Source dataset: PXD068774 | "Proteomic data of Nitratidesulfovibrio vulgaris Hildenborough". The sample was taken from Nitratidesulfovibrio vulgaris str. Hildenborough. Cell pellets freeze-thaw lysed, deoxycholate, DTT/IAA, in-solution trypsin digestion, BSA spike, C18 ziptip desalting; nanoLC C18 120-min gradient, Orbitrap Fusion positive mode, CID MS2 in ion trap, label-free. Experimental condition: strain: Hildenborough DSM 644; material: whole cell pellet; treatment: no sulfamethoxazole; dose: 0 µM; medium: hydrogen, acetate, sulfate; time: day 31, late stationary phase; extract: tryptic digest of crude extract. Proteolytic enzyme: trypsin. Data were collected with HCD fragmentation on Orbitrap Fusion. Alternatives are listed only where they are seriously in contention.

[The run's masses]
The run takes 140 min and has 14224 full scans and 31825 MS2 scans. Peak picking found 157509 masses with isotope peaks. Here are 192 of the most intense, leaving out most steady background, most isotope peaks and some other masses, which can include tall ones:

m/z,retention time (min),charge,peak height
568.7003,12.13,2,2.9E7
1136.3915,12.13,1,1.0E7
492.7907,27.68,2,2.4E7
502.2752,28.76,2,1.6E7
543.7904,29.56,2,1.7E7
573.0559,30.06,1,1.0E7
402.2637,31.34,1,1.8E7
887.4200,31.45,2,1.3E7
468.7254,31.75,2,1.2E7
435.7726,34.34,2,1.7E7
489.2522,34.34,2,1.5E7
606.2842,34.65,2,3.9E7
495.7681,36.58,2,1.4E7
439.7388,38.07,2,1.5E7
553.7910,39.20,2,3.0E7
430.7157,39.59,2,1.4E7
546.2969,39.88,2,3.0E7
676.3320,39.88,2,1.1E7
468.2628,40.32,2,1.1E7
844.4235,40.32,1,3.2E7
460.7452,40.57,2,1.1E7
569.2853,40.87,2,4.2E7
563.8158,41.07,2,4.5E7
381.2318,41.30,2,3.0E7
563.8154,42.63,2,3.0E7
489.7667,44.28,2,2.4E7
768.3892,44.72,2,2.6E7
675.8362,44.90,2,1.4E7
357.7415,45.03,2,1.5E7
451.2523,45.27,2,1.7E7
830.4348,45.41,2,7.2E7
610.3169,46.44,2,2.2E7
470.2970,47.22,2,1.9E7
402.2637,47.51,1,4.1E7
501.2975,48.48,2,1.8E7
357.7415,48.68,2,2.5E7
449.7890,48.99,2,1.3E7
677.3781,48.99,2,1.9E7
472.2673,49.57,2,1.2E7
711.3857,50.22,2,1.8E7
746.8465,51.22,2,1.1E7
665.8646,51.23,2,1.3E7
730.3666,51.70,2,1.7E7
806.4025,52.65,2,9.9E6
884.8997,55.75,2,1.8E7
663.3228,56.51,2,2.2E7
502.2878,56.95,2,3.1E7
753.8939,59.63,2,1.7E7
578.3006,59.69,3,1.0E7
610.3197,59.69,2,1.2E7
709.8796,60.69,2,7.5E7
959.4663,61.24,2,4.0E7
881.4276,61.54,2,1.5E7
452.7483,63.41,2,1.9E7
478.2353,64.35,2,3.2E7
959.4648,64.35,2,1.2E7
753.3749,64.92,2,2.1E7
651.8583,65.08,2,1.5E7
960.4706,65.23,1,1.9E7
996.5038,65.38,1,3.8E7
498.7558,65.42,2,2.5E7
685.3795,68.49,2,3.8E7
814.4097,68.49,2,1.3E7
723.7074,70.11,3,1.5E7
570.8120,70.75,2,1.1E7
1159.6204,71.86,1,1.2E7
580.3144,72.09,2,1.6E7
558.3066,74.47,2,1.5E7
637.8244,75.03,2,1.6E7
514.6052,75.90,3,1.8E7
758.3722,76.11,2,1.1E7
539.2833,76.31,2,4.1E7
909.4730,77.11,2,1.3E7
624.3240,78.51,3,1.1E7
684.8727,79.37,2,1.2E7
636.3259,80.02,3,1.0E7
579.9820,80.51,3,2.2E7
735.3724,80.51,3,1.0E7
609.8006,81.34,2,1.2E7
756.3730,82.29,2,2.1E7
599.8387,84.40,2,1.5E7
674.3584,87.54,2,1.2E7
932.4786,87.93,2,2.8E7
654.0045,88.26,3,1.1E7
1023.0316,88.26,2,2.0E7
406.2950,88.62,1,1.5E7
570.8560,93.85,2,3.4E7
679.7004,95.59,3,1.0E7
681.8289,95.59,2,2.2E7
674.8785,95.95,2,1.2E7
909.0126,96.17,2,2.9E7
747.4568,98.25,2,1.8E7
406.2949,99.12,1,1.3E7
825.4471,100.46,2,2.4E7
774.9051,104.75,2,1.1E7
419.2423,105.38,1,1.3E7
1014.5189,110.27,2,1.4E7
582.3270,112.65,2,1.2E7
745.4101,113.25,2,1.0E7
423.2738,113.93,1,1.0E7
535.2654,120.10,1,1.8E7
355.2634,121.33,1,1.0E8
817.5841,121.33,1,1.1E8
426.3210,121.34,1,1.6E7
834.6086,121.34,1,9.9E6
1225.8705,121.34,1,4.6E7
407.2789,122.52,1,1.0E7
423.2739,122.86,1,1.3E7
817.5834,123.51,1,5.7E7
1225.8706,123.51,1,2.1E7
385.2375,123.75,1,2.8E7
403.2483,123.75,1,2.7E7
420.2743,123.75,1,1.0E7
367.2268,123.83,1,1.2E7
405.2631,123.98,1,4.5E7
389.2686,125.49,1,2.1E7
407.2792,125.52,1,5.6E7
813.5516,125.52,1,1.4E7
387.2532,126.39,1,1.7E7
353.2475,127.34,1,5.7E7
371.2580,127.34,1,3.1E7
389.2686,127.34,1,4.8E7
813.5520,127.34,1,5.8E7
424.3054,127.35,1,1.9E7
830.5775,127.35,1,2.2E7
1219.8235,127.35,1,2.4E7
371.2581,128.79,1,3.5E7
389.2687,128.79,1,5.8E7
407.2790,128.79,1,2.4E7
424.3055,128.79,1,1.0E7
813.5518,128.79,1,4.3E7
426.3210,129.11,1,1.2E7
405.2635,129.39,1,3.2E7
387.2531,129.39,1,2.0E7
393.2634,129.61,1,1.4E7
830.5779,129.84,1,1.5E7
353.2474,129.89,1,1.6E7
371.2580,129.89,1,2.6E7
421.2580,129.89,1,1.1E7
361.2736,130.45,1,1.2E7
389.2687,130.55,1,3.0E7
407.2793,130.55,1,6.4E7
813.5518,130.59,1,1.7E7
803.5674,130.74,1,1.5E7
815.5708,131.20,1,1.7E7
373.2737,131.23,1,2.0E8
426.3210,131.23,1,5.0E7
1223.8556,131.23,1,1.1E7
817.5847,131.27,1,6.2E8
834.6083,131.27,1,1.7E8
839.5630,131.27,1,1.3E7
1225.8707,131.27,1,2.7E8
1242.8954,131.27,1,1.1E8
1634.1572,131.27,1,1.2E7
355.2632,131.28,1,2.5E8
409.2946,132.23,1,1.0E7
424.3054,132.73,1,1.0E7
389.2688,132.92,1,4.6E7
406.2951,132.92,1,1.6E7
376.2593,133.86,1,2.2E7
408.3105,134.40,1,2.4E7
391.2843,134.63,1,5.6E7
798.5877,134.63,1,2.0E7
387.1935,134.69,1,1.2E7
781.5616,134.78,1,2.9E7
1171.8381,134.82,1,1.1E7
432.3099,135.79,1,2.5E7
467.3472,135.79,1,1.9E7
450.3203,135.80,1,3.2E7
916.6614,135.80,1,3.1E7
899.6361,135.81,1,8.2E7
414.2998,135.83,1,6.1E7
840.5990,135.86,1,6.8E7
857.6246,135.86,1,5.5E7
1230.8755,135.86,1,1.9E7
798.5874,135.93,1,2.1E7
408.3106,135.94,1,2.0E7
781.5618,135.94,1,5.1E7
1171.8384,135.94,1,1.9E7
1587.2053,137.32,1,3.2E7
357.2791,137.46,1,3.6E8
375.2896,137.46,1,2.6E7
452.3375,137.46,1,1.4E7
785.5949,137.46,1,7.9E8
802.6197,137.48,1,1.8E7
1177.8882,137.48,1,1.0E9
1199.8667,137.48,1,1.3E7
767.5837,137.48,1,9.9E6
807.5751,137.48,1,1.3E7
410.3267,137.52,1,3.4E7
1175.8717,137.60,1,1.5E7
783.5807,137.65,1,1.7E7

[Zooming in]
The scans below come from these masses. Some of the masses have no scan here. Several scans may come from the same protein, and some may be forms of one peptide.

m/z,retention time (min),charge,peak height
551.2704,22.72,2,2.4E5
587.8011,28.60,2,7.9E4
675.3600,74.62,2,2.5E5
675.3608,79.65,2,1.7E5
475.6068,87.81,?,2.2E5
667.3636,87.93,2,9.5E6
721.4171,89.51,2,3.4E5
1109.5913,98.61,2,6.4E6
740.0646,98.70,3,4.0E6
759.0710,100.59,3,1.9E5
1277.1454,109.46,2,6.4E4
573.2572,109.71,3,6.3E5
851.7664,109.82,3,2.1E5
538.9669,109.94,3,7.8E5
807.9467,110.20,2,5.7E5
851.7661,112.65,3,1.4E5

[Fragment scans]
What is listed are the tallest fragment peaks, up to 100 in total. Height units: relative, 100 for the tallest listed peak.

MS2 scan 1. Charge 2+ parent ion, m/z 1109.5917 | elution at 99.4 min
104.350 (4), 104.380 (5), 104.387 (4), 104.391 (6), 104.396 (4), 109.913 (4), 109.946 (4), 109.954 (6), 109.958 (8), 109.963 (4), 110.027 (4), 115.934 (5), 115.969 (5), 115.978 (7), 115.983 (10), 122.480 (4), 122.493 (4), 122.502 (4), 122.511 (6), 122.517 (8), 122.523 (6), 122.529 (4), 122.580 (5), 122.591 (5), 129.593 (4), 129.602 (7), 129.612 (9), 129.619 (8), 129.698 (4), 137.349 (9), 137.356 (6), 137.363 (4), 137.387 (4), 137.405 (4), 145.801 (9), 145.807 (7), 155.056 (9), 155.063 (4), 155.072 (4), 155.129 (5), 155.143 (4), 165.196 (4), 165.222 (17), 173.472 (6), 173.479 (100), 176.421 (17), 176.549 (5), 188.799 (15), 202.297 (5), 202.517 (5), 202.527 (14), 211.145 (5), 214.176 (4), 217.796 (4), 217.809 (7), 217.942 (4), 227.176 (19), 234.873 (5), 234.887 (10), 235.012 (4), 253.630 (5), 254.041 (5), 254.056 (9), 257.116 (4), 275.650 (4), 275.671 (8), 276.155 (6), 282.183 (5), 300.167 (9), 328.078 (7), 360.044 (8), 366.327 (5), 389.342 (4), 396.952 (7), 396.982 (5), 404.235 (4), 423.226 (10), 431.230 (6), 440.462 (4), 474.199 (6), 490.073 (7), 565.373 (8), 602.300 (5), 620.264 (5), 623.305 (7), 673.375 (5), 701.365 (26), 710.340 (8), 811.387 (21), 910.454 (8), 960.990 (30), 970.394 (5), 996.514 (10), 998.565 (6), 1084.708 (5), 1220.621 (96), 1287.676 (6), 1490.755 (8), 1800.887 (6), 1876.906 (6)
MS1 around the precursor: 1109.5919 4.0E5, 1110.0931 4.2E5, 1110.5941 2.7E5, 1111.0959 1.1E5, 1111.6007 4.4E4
What each peak is: 276.16 = y_2; 423.23 = y_3; 623.31 = y_5; 710.34 = y_6; 811.39 = y_7; 910.45 = y_8; 1220.62 = y_11; 1490.76 = y_14; 960.99 = y_18²⁺; 996.51 = y_19²⁺; 227.18 = b_2; 565.37 = b_6; 998.57 = b_10; 602.30 = y_11-NH3²⁺; 282.18 = LAP internal; 431.23 = PLGY internal
Leading candidate: LLAPLGYGNVPNVVTSAEFEK (confident, 99%)
Protein: Heterodisulfide reductase, iron-sulfur-binding subunit, putative (DVU_0849, Q72DT0)

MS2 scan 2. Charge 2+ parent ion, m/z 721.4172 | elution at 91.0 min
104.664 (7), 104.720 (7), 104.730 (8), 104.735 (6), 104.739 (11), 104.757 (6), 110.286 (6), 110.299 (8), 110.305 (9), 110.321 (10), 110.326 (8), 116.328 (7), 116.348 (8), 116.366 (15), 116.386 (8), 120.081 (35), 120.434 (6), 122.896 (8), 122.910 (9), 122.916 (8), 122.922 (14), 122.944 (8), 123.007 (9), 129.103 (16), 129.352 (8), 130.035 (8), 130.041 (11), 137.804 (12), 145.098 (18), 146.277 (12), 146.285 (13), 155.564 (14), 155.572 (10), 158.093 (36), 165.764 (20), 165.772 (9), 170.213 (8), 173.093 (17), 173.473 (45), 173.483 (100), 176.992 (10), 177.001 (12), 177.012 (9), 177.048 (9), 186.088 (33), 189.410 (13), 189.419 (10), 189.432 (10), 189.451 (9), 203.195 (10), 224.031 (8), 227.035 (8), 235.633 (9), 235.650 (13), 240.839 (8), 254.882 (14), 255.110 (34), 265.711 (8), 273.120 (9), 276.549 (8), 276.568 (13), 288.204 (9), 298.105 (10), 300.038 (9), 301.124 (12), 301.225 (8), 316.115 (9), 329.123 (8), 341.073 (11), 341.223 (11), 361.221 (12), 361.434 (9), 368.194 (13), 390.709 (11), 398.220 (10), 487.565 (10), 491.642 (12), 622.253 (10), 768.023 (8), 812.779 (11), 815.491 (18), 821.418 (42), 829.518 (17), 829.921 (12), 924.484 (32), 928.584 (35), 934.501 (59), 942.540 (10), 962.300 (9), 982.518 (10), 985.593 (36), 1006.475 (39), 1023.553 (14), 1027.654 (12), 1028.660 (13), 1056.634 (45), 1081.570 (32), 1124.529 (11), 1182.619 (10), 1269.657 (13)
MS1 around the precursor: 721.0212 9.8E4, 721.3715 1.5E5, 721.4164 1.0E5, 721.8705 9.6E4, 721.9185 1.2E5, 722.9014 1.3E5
What each peak is: 815.49 = y_7; 985.59 = y_9; 1056.63 = y_10; 186.09 = b_2; 273.12 = b_3; 129.10 = y_1-H2O; 255.11 = b_3-H2O; 368.19 = b_4-H2O; 158.09 = a_2
Leading candidate: NASIAGLEVVLVEK (probable, 90%)
Protein: Heterodisulfide reductase, iron-sulfur-binding subunit, putative (DVU_0849, Q72DT0)
Likely co-fragmented peptide: TASTFLQEFELR [z=2] - 173.09 = b_2; 288.20 = y_2; 821.42 = y_6; 934.50 = y_7; 1081.57 = y_8; 1182.62 = y_9; 1269.66 = y_10

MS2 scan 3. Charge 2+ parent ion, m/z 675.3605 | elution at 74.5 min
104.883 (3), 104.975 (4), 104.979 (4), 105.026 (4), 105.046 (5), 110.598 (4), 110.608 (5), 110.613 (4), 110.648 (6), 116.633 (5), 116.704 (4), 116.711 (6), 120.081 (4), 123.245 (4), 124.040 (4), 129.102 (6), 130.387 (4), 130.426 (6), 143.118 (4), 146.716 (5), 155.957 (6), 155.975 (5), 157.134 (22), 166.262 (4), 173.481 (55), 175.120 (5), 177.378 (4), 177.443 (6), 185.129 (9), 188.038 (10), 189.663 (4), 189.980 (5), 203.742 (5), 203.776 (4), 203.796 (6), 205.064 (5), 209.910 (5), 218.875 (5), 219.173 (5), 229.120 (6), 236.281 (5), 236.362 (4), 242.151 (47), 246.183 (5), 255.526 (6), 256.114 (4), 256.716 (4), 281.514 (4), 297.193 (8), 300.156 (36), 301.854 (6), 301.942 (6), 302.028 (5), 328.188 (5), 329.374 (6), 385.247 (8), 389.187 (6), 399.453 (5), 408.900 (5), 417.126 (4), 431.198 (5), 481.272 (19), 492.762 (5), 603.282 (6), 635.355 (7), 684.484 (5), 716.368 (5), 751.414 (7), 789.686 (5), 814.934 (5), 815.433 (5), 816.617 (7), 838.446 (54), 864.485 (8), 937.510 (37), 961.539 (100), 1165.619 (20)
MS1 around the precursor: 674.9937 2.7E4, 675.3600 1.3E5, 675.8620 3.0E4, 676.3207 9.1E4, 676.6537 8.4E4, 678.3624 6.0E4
What each peak is: 246.18 = y_2; 864.49 = y_8; 961.54 = y_9; 481.27 = y_9²⁺; 185.13 = b_2; 242.15 = b_3; 389.19 = b_4; 129.10 = y_1-H2O; 157.13 = a_2; 385.25 = TAIV internal; 431.20 = PGEF internal; 603.28 = PGEFTA internal; 120.08 = imm. F
Leading candidate: LAGM(ox)PGEFTAIVK (probable, 90%)
Protein: Heterodisulfide reductase, iron-sulfur-binding subunit, putative (DVU_0849, Q72DT0)
Likely co-fragmented peptide: ALDIVSTYGALAR [z=2] - 175.12 = y_1; 300.16 = b_3; 751.41 = y_7; 838.45 = y_8; 937.51 = y_9; 1165.62 = y_11

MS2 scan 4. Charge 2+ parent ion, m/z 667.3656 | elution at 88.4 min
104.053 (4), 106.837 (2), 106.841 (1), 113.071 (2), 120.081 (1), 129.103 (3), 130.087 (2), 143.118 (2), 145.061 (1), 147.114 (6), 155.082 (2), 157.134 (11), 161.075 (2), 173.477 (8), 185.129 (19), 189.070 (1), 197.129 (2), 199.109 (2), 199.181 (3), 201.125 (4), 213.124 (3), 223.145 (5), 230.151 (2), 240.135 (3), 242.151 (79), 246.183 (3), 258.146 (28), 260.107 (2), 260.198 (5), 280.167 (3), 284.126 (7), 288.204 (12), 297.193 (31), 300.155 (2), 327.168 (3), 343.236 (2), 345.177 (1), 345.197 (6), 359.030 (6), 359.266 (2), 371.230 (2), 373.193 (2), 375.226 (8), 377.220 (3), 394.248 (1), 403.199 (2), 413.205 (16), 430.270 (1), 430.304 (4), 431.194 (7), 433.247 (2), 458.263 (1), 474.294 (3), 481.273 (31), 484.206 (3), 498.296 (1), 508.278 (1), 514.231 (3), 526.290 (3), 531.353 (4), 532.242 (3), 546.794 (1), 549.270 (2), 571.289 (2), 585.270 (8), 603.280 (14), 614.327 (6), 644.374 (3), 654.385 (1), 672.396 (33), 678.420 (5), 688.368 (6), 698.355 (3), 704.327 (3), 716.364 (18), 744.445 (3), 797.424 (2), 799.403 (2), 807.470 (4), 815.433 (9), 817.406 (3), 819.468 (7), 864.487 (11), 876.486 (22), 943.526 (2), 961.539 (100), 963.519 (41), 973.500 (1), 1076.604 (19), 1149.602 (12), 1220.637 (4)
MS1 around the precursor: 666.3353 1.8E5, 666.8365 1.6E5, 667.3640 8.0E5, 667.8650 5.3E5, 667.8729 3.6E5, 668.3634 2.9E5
Relative to scan 3, this peptide measures about 15.99 Da lighter. Shared peaks include scan 3's b_2, b_3, y_2, y_8, y_9 and y_9²⁺. Moved by the same mass: that scan's b_4 to 373.19.
What each peak is: 147.11 = y_1; 246.18 = y_2; 359.27 = y_3; 430.30 = y_4; 531.35 = y_5; 678.42 = y_6; 807.47 = y_7; 864.49 = y_8; 961.54 = y_9; 481.27 = y_9²⁺; 546.79 = y_10²⁺; 1149.60 = y_11; 1220.64 = y_12; 185.13 = b_2; 242.15 = b_3; 373.19 = b_4; 129.10 = y_1-H2O; 130.09 = y_1-NH3; 943.53 = y_9-H2O; 157.13 = a_2; 345.20 = a_4; 155.08 = PG internal; 161.08 = GM-CO internal; 189.07 = GM internal; 260.11 = AGM internal; 284.13 = PGE internal; 431.19 = PGEF internal; 433.25 = FTAI internal; 532.24 = PGEFT internal; 603.28 = PGEFTA internal; 104.05 = imm. M; 120.08 = imm. F
Leading candidate: LAGMPGEFTAIVK (confident, 99%)
Protein: Heterodisulfide reductase, iron-sulfur-binding subunit, putative (DVU_0849, Q72DT0)
Likely co-fragmented peptide: SGILSGFPTVDIK [z=2] - 145.06 = b_2; 258.15 = b_3; 260.20 = y_2; 371.23 = b_4; 375.23 = y_3; 458.26 = b_5; 474.29 = y_4; 672.40 = y_6; 819.47 = y_7; 876.49 = y_8; 963.52 = y_9; 1076.60 = y_10

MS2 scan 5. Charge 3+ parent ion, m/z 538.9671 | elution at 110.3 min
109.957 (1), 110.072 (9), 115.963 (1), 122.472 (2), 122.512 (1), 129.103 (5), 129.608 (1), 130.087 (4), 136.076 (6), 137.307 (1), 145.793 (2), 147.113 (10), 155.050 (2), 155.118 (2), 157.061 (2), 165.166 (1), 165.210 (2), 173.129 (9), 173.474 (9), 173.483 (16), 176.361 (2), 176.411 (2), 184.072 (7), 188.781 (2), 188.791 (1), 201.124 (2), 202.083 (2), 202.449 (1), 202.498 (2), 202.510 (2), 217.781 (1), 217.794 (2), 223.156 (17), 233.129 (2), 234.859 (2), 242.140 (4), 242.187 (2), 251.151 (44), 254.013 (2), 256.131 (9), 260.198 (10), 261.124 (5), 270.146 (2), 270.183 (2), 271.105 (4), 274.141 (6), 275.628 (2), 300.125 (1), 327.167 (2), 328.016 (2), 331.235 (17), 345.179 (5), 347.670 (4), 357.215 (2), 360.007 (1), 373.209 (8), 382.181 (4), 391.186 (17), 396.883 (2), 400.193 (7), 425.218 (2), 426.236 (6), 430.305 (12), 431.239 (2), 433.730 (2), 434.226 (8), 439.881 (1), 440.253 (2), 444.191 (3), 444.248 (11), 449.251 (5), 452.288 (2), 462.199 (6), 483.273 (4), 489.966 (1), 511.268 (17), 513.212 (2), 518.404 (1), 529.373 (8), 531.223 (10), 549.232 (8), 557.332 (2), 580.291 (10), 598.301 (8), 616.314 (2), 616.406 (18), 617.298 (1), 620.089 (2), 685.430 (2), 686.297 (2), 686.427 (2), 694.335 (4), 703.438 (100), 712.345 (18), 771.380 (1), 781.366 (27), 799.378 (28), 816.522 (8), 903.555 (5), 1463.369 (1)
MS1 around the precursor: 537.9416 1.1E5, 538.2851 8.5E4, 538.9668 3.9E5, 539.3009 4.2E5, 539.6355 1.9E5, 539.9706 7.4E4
What each peak is: 147.11 = y_1; 260.20 = y_2; 331.24 = y_3; 430.31 = y_4; 529.37 = y_5; 616.41 = y_6; 703.44 = y_7; 816.52 = y_8; 903.56 = y_9; 251.15 = b_2; 511.27 = b_4; 598.30 = b_5; 712.35 = b_6; 799.38 = b_7; 400.19 = b_7²⁺; 129.10 = y_1-H2O; 130.09 = y_1-NH3; 242.19 = y_2-H2O; 685.43 = y_7-H2O; 580.29 = b_5-H2O; 694.34 = b_6-H2O; 347.67 = b_6-H2O²⁺; 781.37 = b_7-H2O; 391.19 = b_7-H2O²⁺; 223.16 = a_2; 483.27 = a_4; 771.38 = a_7; 173.13 = SI-CO internal; 184.07 = SN-H2O internal; 201.12 = SI internal; 202.08 = SN internal; 233.13 = PY-CO internal; 256.13 = SSV-H2O internal; 261.12 = PY internal; 270.18 = VVA internal; 274.14 = SSV internal; 357.22 = SVVA internal; 373.21 = SSVV internal; 462.20 = PYSN internal; 549.23 = PYSNS internal; 110.07 = imm. H; 136.08 = imm. Y
Leading candidate: HLPYSNSISSVVALK (confident, 99%)
Protein: Heterodisulfide reductase, iron-sulfur-binding subunit, putative (DVU_0849, Q72DT0)

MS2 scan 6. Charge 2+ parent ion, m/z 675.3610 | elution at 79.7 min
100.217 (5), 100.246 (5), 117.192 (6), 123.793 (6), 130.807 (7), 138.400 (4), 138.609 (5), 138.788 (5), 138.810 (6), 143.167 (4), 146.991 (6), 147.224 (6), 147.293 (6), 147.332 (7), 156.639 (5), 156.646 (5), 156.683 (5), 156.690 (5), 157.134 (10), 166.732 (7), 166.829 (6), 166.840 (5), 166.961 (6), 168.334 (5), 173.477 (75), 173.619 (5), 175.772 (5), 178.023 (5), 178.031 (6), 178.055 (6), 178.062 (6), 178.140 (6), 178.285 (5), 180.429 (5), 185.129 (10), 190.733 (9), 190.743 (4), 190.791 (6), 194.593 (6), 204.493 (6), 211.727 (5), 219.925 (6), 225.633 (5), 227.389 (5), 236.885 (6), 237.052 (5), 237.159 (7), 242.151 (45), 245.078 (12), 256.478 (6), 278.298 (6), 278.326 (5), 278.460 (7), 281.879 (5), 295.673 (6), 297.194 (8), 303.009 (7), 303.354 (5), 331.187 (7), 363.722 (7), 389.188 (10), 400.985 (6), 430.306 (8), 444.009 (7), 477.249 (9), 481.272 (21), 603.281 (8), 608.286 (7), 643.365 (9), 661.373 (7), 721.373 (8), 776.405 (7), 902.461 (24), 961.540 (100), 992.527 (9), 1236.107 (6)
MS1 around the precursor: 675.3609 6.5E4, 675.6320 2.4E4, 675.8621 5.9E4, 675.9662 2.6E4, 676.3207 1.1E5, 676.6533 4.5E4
Same precursor as scan 3, but 5 min later. Recurring here: scan 3's b_2, b_3, b_4, y_9 and y_9²⁺.
What each peak is: 430.31 = y_4; 961.54 = y_9; 481.27 = y_9²⁺; 185.13 = b_2; 242.15 = b_3; 389.19 = b_4; 157.13 = a_2; 643.37 = p-CH4SO²⁺; 603.28 = PGEFTA internal
Leading candidate: LAGM(ox)PGEFTAIVK (probable, 90%)
Protein: Heterodisulfide reductase, iron-sulfur-binding subunit, putative (DVU_0849, Q72DT0)

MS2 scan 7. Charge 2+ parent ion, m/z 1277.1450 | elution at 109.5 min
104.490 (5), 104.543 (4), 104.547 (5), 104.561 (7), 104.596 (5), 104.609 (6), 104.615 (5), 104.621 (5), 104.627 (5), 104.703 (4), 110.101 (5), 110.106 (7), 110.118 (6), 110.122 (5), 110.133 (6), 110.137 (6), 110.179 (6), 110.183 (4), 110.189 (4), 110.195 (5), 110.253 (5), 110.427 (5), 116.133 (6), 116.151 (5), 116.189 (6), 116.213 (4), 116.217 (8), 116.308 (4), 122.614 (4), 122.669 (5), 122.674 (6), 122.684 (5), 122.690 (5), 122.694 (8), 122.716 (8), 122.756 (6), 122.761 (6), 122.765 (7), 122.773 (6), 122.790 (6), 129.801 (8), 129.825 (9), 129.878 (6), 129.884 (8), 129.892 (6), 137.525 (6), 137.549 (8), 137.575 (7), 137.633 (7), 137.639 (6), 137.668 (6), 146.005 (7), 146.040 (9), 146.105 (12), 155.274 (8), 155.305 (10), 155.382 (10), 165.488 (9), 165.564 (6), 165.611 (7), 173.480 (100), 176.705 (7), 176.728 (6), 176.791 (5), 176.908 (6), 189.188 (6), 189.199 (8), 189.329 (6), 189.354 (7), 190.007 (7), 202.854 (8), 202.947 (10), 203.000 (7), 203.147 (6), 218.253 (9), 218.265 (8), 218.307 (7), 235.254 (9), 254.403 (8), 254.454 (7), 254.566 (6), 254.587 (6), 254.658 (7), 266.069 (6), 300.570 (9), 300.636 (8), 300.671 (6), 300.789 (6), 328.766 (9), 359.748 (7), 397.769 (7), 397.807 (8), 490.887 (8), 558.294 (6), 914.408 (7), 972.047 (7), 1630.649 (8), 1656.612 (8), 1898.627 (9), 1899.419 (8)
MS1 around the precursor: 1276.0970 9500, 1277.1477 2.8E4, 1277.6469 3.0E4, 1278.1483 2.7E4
What each peak is: 558.29 = y_5; 914.41 = b_9
Leading candidate: TPTGDEEIAVGAVVLATGWQPQDAK (possible, 60%)
Protein: Heterodisulfide reductase, iron-sulfur-binding subunit, putative (DVU_0849, Q72DT0), if the peptide is right

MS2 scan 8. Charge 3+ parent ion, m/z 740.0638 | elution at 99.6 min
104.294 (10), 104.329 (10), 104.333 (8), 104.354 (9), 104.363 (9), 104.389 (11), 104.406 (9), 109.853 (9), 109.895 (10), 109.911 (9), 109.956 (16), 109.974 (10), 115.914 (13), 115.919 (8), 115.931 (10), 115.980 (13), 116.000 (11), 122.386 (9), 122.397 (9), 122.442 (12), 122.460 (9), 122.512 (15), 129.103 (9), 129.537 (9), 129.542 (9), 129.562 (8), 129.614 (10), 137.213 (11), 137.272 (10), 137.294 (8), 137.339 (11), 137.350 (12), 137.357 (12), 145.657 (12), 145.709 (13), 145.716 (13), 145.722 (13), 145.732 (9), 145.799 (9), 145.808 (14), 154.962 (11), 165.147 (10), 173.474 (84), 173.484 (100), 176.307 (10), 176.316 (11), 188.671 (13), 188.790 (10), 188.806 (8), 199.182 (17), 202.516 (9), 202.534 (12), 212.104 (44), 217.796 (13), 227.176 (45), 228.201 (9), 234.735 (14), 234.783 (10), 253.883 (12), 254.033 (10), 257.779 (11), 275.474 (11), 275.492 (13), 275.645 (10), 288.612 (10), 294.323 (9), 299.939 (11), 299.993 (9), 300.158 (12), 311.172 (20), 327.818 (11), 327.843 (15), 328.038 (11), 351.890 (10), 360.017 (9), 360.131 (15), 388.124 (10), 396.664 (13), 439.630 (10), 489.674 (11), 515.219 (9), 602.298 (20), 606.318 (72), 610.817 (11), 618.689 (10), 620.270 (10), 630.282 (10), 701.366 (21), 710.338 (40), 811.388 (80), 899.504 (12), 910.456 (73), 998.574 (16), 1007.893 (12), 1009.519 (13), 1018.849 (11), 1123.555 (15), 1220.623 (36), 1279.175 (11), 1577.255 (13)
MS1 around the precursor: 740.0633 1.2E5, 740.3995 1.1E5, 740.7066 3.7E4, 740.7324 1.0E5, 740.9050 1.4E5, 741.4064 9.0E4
The same neutral mass as scan 1, at another charge and at about the same time. Recurring here: that scan's b_2, b_10, y_6, y_7, y_8 and y_11.
What each peak is: 710.34 = y_6; 811.39 = y_7; 910.46 = y_8; 1009.52 = y_9; 1220.62 = y_11; 610.82 = y_11²⁺; 227.18 = b_2; 899.50 = b_9; 998.57 = b_10; 129.10 = y_1-H2O; 602.30 = y_11-NH3²⁺; 199.18 = a_2; 311.17 = NVP internal
Leading candidate: LLAPLGYGNVPNVVTSAEFEK (probable, 90%)
Protein: Heterodisulfide reductase, iron-sulfur-binding subunit, putative (DVU_0849, Q72DT0)

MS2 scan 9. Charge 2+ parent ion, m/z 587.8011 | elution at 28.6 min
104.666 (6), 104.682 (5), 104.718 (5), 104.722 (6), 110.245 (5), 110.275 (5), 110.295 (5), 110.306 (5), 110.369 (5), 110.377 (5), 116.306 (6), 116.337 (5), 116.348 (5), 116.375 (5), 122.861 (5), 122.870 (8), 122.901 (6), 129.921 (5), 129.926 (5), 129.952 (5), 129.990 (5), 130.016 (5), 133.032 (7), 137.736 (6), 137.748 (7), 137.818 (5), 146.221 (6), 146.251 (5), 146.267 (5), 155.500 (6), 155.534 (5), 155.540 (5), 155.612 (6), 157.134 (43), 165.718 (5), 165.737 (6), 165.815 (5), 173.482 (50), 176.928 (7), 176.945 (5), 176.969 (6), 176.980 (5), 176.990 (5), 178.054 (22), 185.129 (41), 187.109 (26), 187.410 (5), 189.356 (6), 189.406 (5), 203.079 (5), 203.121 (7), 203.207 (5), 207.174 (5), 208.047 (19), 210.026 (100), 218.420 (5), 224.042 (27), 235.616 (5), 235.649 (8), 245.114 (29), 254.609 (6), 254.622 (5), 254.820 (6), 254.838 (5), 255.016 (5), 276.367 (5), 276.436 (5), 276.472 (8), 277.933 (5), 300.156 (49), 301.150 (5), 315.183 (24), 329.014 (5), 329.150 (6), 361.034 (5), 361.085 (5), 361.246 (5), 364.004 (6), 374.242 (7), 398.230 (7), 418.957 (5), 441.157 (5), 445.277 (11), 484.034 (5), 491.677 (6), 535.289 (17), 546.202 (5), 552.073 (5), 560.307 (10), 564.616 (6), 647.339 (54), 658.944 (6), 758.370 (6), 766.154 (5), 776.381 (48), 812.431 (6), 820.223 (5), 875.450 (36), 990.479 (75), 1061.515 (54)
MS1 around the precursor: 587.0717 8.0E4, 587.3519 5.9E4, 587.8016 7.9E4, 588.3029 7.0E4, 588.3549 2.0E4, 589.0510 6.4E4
What each peak is: 374.24 = y_3; 445.28 = y_4; 560.31 = y_5; 647.34 = y_6; 776.38 = y_7; 875.45 = y_8; 990.48 = y_9; 1061.52 = y_10; 185.13 = b_2; 300.16 = b_3; 758.37 = y_7-H2O; 157.13 = a_2
Leading candidate: IADVESDANIK (confident, 99%)
Protein: Heterodisulfide reductase, iron-sulfur-binding subunit, putative (DVU_0849, Q72DT0)

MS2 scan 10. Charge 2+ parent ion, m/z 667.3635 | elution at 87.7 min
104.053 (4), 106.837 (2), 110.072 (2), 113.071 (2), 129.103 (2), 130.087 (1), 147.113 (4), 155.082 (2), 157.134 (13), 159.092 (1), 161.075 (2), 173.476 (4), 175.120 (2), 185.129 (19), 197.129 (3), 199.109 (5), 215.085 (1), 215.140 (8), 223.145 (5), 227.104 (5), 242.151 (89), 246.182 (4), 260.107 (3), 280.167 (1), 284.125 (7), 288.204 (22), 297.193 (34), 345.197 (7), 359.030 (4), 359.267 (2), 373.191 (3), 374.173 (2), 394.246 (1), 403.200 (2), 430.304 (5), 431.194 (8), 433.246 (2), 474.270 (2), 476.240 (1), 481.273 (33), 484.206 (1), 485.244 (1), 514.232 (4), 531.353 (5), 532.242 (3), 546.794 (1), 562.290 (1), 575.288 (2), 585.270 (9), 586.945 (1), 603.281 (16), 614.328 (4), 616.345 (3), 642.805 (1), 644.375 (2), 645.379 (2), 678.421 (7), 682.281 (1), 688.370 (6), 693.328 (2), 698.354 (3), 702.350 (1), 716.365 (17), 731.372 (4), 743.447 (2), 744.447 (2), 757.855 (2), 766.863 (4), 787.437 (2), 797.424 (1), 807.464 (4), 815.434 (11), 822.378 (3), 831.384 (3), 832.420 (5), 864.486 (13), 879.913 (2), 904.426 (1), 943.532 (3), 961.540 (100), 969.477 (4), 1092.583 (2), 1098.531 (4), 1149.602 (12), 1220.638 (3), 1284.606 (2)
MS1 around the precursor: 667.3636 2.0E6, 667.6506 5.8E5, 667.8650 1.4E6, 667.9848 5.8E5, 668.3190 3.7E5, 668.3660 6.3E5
The same precursor as scan 4. The peaks in common include scan 4's y_6, y_7, y_8, y_9, y_9²⁺, y_10²⁺, y_11 and y_12.
What each peak is: 147.11 = y_1; 246.18 = y_2; 359.27 = y_3; 430.30 = y_4; 531.35 = y_5; 678.42 = y_6; 807.46 = y_7; 864.49 = y_8; 961.54 = y_9; 481.27 = y_9²⁺; 1092.58 = y_10; 546.79 = y_10²⁺; 1149.60 = y_11; 1220.64 = y_12; 185.13 = b_2; 242.15 = b_3; 373.19 = b_4; 904.43 = b_9; 129.10 = y_1-H2O; 130.09 = y_1-NH3; 943.53 = y_9-H2O; 157.13 = a_2; 345.20 = a_4; 155.08 = PG internal; 260.11 = AGM internal; 284.13 = PGE internal; 431.19 = PGEF internal; 433.25 = FTAI internal; 532.24 = PGEFT internal; 603.28 = PGEFTA internal; 104.05 = imm. M
Leading candidate: LAGMPGEFTAIVK (confident, 99%)
Protein: Heterodisulfide reductase, iron-sulfur-binding subunit, putative (DVU_0849, Q72DT0)
Likely co-fragmented peptide: ELPEFTWEHTDAAADLR [z=3] - 175.12 = y_1; 288.20 = y_2; 474.27 = y_4; 616.35 = y_6; 731.37 = y_7; 832.42 = y_8; 969.48 = y_9; 1284.61 = y_11

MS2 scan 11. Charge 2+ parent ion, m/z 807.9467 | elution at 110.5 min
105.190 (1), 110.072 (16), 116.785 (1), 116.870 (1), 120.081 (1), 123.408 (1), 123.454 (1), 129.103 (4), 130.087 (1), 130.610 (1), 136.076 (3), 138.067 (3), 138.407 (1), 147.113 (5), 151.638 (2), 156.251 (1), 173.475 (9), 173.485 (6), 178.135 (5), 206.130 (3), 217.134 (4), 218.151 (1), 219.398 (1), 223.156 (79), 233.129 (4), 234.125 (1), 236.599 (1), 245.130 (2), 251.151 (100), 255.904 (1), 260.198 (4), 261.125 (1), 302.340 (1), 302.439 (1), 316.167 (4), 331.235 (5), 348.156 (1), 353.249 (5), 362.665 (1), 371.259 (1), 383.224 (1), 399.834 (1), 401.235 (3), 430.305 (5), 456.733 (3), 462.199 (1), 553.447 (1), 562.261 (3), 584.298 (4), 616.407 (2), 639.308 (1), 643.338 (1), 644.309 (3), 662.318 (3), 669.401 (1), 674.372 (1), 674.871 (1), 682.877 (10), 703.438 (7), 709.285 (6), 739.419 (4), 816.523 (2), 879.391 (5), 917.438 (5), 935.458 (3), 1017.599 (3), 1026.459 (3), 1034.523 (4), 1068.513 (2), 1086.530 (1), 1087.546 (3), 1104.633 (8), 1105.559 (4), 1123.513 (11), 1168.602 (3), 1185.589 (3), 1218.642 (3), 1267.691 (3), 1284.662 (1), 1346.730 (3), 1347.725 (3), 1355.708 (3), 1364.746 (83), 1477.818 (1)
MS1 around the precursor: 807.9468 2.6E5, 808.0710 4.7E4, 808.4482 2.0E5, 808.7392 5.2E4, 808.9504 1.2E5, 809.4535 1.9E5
The same neutral mass as scan 5, at another charge and at about the same time. Recurring here: scan 5's b_2, y_1, y_2, y_3, y_4, y_6, y_7 and y_8.
What each peak is: 147.11 = y_1; 260.20 = y_2; 331.24 = y_3; 430.31 = y_4; 616.41 = y_6; 703.44 = y_7; 816.52 = y_8; 1017.60 = y_10; 1104.63 = y_11; 1267.69 = y_12; 1364.75 = y_13; 682.88 = y_13²⁺; 739.42 = y_14²⁺; 251.15 = b_2; 456.73 = b_8²⁺; 1086.53 = b_10; 1185.59 = b_11; 1284.66 = b_12; 1355.71 = b_13; 129.10 = y_1-H2O; 130.09 = y_1-NH3; 1346.73 = y_13-H2O; 1347.73 = y_13-NH3; 1068.51 = b_10-H2O; 584.30 = b_11-H2O²⁺; 223.16 = a_2; 233.13 = PY-CO internal; 261.13 = PY internal; 348.16 = PYS internal; 462.20 = PYSN internal; 662.32 = PYSNSI internal; 110.07 = imm. H; 136.08 = imm. Y
Leading candidate: HLPYSNSISSVVALK (confident, 99%)
Protein: Heterodisulfide reductase, iron-sulfur-binding subunit, putative (DVU_0849, Q72DT0)

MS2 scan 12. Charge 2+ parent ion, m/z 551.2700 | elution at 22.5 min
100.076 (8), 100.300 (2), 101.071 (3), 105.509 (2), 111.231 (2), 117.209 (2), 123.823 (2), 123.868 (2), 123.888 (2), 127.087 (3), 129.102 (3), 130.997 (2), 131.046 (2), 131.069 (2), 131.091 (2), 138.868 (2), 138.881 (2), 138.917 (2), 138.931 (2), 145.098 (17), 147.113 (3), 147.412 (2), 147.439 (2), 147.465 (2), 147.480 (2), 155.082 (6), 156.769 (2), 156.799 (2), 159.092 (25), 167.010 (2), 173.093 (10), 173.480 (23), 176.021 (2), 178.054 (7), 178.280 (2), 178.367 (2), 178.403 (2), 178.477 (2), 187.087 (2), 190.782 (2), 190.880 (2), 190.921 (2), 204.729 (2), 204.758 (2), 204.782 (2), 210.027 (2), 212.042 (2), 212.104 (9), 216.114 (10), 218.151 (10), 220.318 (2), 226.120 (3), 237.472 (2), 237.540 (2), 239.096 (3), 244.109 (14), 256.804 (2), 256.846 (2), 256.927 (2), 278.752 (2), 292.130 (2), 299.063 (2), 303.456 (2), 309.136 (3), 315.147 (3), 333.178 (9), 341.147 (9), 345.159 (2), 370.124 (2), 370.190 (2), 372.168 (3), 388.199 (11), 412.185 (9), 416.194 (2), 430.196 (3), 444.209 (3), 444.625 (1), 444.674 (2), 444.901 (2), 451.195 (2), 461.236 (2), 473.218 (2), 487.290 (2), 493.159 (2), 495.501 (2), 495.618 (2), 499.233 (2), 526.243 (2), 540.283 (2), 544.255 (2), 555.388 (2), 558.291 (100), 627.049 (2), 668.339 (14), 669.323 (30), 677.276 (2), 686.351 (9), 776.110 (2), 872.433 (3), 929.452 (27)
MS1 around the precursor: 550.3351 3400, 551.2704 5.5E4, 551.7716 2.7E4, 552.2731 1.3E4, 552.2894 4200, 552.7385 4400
What each peak is: 147.11 = y_1; 218.15 = y_2; 333.18 = y_3; 461.24 = y_4; 558.29 = y_5; 686.35 = y_6; 872.43 = y_7; 929.45 = y_8; 173.09 = b_2; 416.19 = b_4; 544.26 = b_5; 129.10 = y_1-H2O; 444.21 = y_4-NH3; 540.28 = y_5-H2O; 668.34 = y_6-H2O; 669.32 = y_6-NH3; 155.08 = b_2-H2O; 212.10 = b_3-H2O; 526.24 = b_5-H2O; 145.10 = a_2; 388.20 = a_4; 216.11 = GW-CO internal; 226.12 = QP internal; 244.11 = GW internal; 315.15 = WQ internal; 341.15 = PQD internal; 345.16 = TGW internal; 372.17 = GWQ internal; 412.19 = PQDA internal; 473.22 = TGWQ internal; 101.07 = imm. Q; 159.09 = imm. W
Leading candidate: ATGWQPQDAK (confident, 99%)
Protein: Heterodisulfide reductase, iron-sulfur-binding subunit, putative (DVU_0849, Q72DT0)

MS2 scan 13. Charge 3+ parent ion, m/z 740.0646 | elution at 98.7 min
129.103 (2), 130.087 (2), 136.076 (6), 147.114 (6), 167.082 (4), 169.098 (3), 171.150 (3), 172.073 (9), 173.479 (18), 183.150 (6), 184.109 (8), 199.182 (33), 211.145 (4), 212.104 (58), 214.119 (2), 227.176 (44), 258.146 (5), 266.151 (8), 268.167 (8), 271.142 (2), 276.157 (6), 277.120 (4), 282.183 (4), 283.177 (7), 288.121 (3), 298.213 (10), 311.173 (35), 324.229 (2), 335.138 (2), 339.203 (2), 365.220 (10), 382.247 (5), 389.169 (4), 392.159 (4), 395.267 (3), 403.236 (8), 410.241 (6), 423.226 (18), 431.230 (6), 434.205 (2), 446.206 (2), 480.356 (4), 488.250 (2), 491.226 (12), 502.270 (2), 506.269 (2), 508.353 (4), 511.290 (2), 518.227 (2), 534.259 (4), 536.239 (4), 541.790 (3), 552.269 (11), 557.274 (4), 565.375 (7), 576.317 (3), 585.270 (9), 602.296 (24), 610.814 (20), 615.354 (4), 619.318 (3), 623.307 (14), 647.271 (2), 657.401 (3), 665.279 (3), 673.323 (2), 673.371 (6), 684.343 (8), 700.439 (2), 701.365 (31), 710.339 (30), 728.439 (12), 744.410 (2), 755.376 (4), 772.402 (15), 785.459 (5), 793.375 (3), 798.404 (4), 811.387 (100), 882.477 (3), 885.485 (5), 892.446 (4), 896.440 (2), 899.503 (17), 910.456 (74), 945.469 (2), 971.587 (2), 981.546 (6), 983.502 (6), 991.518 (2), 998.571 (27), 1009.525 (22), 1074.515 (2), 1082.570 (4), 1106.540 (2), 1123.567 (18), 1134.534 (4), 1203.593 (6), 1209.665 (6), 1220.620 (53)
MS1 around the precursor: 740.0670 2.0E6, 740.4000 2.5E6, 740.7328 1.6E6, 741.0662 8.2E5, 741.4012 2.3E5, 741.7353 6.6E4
Same precursor as scan 8. The peaks in common include scan 8's b_9, b_10, y_6, y_7, y_8, y_9, y_11 and y_11²⁺.
What each peak is: 147.11 = y_1; 276.16 = y_2; 423.23 = y_3; 552.27 = y_4; 623.31 = y_5; 710.34 = y_6; 811.39 = y_7; 910.46 = y_8; 1009.53 = y_9; 1123.57 = y_10; 1220.62 = y_11; 610.81 = y_11²⁺; 227.18 = b_2; 298.21 = b_3; 395.27 = b_4; 508.35 = b_5; 565.38 = b_6; 728.44 = b_7; 785.46 = b_8; 899.50 = b_9; 998.57 = b_10; 1209.67 = b_12; 129.10 = y_1-H2O; 130.09 = y_1-NH3; 258.15 = y_2-H2O; 534.26 = y_4-H2O; 793.38 = y_7-H2O; 892.45 = y_8-H2O; 991.52 = y_9-H2O; 1106.54 = y_10-NH3; 1203.59 = y_11-NH3; 602.30 = y_11-NH3²⁺; 882.48 = b_9-NH3; 981.55 = b_10-NH3; 199.18 = a_2; 480.36 = a_5; 700.44 = a_7; 169.10 = AP internal; 172.07 = GN internal; 183.15 = PL-CO internal; 184.11 = PN-CO internal; 211.15 = PL internal; 212.10 = PN internal; 214.12 = NV internal; 268.17 = PLG internal; 271.14 = GNV internal; 277.12 = EF internal; 282.18 = LAP internal; 288.12 = SAE internal; 311.17 = NVP internal; 335.14 = YGN internal; 339.20 = APLG internal; 389.17 = TSAE internal; 392.16 = GYGN internal; 410.24 = VPNV internal; 431.23 = PLGY internal; 434.21 = YGNV internal; 488.25 = PLGYG internal; 511.29 = PNVVT internal; 136.08 = imm. Y
Leading candidate: LLAPLGYGNVPNVVTSAEFEK (confident, 99%)
Protein: Heterodisulfide reductase, iron-sulfur-binding subunit, putative (DVU_0849, Q72DT0)

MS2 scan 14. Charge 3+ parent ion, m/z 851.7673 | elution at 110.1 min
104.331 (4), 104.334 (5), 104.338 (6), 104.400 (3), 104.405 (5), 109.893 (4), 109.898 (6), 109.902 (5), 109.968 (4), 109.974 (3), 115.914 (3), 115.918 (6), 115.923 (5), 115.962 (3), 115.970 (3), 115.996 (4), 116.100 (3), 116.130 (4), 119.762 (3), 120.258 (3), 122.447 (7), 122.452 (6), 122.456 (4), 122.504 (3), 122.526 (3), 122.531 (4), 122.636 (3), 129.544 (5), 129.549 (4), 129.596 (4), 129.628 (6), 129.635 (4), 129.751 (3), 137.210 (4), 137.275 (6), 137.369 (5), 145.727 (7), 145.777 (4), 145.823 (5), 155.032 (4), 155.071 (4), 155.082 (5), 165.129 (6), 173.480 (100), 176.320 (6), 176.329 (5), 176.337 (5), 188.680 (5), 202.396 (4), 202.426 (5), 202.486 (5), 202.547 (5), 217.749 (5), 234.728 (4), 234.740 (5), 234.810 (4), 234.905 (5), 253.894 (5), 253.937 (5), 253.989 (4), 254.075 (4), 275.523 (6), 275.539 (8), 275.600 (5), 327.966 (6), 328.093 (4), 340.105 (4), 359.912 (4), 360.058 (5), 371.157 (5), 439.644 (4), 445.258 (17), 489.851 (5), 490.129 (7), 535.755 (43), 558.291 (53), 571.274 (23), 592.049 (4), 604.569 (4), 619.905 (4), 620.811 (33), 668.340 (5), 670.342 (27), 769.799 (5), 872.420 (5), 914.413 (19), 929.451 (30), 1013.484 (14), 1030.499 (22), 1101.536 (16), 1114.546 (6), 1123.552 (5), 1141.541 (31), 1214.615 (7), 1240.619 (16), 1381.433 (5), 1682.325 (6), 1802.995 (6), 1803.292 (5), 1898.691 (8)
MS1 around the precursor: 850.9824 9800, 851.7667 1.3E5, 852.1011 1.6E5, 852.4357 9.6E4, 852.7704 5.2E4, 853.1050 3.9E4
What each peak is: 558.29 = y_5; 929.45 = y_8; 1030.50 = y_9; 1101.54 = y_10; 1214.62 = y_11; 914.41 = b_9; 1013.48 = b_10; 1141.54 = b_12; 1240.62 = b_13; 668.34 = y_6-H2O; 371.16 = PTGD internal
Leading candidate: TPTGDEEIAVGAVVLATGWQPQDAK (probable, 90%)
Protein: Heterodisulfide reductase, iron-sulfur-binding subunit, putative (DVU_0849, Q72DT0)

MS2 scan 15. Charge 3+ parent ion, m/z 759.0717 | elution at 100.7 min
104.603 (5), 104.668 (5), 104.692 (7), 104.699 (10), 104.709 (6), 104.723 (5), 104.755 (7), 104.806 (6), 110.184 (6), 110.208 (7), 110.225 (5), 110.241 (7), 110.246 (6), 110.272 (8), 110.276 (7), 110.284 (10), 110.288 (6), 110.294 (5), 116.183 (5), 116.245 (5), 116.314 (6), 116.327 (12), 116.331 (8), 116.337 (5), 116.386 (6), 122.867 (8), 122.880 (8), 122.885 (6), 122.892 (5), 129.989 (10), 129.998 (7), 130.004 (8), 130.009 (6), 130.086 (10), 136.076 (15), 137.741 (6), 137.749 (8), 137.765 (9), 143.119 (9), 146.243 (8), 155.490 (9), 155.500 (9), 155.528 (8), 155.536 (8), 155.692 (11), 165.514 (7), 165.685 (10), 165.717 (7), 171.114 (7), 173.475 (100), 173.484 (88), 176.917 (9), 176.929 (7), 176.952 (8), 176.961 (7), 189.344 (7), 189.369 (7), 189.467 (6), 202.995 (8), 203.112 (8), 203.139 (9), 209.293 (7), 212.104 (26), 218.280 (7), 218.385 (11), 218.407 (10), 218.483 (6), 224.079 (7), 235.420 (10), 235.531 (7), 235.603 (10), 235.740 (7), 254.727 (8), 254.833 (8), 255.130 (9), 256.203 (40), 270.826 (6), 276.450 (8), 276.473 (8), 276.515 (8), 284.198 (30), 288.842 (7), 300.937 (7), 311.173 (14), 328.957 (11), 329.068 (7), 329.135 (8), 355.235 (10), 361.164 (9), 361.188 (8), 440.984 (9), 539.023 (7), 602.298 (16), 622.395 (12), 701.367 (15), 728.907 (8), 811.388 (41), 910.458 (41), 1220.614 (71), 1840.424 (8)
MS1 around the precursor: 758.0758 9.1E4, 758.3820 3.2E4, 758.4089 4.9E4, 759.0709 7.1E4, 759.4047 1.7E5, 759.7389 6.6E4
What each peak is: 811.39 = y_7; 910.46 = y_8; 1220.61 = y_11; 171.11 = b_1; 284.20 = b_2; 355.24 = b_3; 622.40 = b_6; 130.09 = y_1-NH3; 203.11 = y_3-H2O²⁺; 602.30 = y_11-NH3²⁺; 143.12 = a_1; 256.20 = a_2; 311.17 = NVP internal; 136.08 = imm. Y
Leading candidate: (cam)-LLAPLGYGNVPNVVTSAEFEK (possible, 40%)
Protein: Heterodisulfide reductase, iron-sulfur-binding subunit, putative (DVU_0849, Q72DT0), if the peptide is right

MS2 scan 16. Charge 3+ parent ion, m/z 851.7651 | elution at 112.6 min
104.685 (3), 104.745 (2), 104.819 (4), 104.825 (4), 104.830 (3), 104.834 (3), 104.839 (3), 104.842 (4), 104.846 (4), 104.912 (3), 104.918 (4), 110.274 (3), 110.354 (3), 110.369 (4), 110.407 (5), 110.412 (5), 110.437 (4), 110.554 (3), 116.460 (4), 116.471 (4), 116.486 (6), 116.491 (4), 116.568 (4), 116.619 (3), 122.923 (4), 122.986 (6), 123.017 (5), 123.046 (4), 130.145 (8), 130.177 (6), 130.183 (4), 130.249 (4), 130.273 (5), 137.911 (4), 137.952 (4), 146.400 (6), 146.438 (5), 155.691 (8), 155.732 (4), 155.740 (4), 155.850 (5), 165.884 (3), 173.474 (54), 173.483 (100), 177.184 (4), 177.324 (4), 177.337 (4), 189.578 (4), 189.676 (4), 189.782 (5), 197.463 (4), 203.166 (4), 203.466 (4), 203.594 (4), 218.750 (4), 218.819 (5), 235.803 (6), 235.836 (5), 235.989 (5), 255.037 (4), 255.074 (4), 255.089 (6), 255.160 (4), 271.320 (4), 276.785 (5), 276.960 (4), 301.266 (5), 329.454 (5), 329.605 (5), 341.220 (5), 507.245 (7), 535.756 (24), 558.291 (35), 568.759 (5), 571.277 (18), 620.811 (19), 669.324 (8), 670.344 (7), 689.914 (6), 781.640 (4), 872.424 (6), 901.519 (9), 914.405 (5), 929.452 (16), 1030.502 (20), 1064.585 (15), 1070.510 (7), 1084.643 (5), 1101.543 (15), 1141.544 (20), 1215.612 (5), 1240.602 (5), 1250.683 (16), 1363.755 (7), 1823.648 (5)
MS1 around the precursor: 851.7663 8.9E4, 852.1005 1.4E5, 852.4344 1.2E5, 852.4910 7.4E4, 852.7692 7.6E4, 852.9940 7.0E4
The same precursor as scan 14, but 2 min later. The peaks in common include scan 14's b_9, b_12, b_13, y_5, y_8, y_9 and y_10.
What each peak is: 558.29 = y_5; 872.42 = y_7; 929.45 = y_8; 1030.50 = y_9; 1101.54 = y_10; 914.41 = b_9; 1070.51 = b_11; 1141.54 = b_12; 1240.60 = b_13; 669.32 = y_6-NH3; 507.25 = y_9-NH3²⁺
Leading candidate: TPTGDEEIAVGAVVLATGWQPQDAK (probable, 90%)
Protein: Heterodisulfide reductase, iron-sulfur-binding subunit, putative (DVU_0849, Q72DT0)
Likely co-fragmented peptide: ALGVISVYPVMQSVLK [z=2] - 341.22 = b_4; 901.52 = y_8; 1064.59 = y_9; 1250.68 = y_11

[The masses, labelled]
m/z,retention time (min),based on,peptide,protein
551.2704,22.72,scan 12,ATGWQPQDAK,"Heterodisulfide reductase, iron-sulfur-binding subunit, putative (Q72DT0)"
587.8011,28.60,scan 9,IADVESDANIK,"Heterodisulfide reductase, iron-sulfur-binding subunit, putative (Q72DT0)"
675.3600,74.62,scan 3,LAGM(ox)PGEFTAIVK,"Heterodisulfide reductase, iron-sulfur-binding subunit, putative (Q72DT0)"
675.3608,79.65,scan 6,LAGM(ox)PGEFTAIVK,"Heterodisulfide reductase, iron-sulfur-binding subunit, putative (Q72DT0)"
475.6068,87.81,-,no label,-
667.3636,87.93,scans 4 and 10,LAGMPGEFTAIVK,"Heterodisulfide reductase, iron-sulfur-binding subunit, putative (Q72DT0)"
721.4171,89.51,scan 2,NASIAGLEVVLVEK,"Heterodisulfide reductase, iron-sulfur-binding subunit, putative (Q72DT0)"
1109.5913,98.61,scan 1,LLAPLGYGNVPNVVTSAEFEK,"Heterodisulfide reductase, iron-sulfur-binding subunit, putative (Q72DT0)"
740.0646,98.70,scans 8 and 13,LLAPLGYGNVPNVVTSAEFEK,"Heterodisulfide reductase, iron-sulfur-binding subunit, putative (Q72DT0)"
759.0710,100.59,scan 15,(cam)-LLAPLGYGNVPNVVTSAEFEK (only a guess),"Heterodisulfide reductase, iron-sulfur-binding subunit, putative (Q72DT0), if the peptide is right"
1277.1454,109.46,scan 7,TPTGDEEIAVGAVVLATGWQPQDAK (uncertain),"Heterodisulfide reductase, iron-sulfur-binding subunit, putative (Q72DT0), if the peptide is right"
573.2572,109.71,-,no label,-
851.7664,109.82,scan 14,TPTGDEEIAVGAVVLATGWQPQDAK,"Heterodisulfide reductase, iron-sulfur-binding subunit, putative (Q72DT0)"
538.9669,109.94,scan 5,HLPYSNSISSVVALK,"Heterodisulfide reductase, iron-sulfur-binding subunit, putative (Q72DT0)"
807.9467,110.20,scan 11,HLPYSNSISSVVALK,"Heterodisulfide reductase, iron-sulfur-binding subunit, putative (Q72DT0)"
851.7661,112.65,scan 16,TPTGDEEIAVGAVVLATGWQPQDAK,"Heterodisulfide reductase, iron-sulfur-binding subunit, putative (Q72DT0)"

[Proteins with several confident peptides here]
- Scans 1, 2, 3, 4, 5, 6, 8, 9, 10, 11, 12, 13, 14 and 16: 7 peptides of Heterodisulfide reductase, iron-sulfur-binding subunit, putative (DVU_0849, Q72DT0). These scans cover residues 164-177, 210-220, 230-288 and 351-365 of its 758 residues. Scans 7 and 15 may belong here too.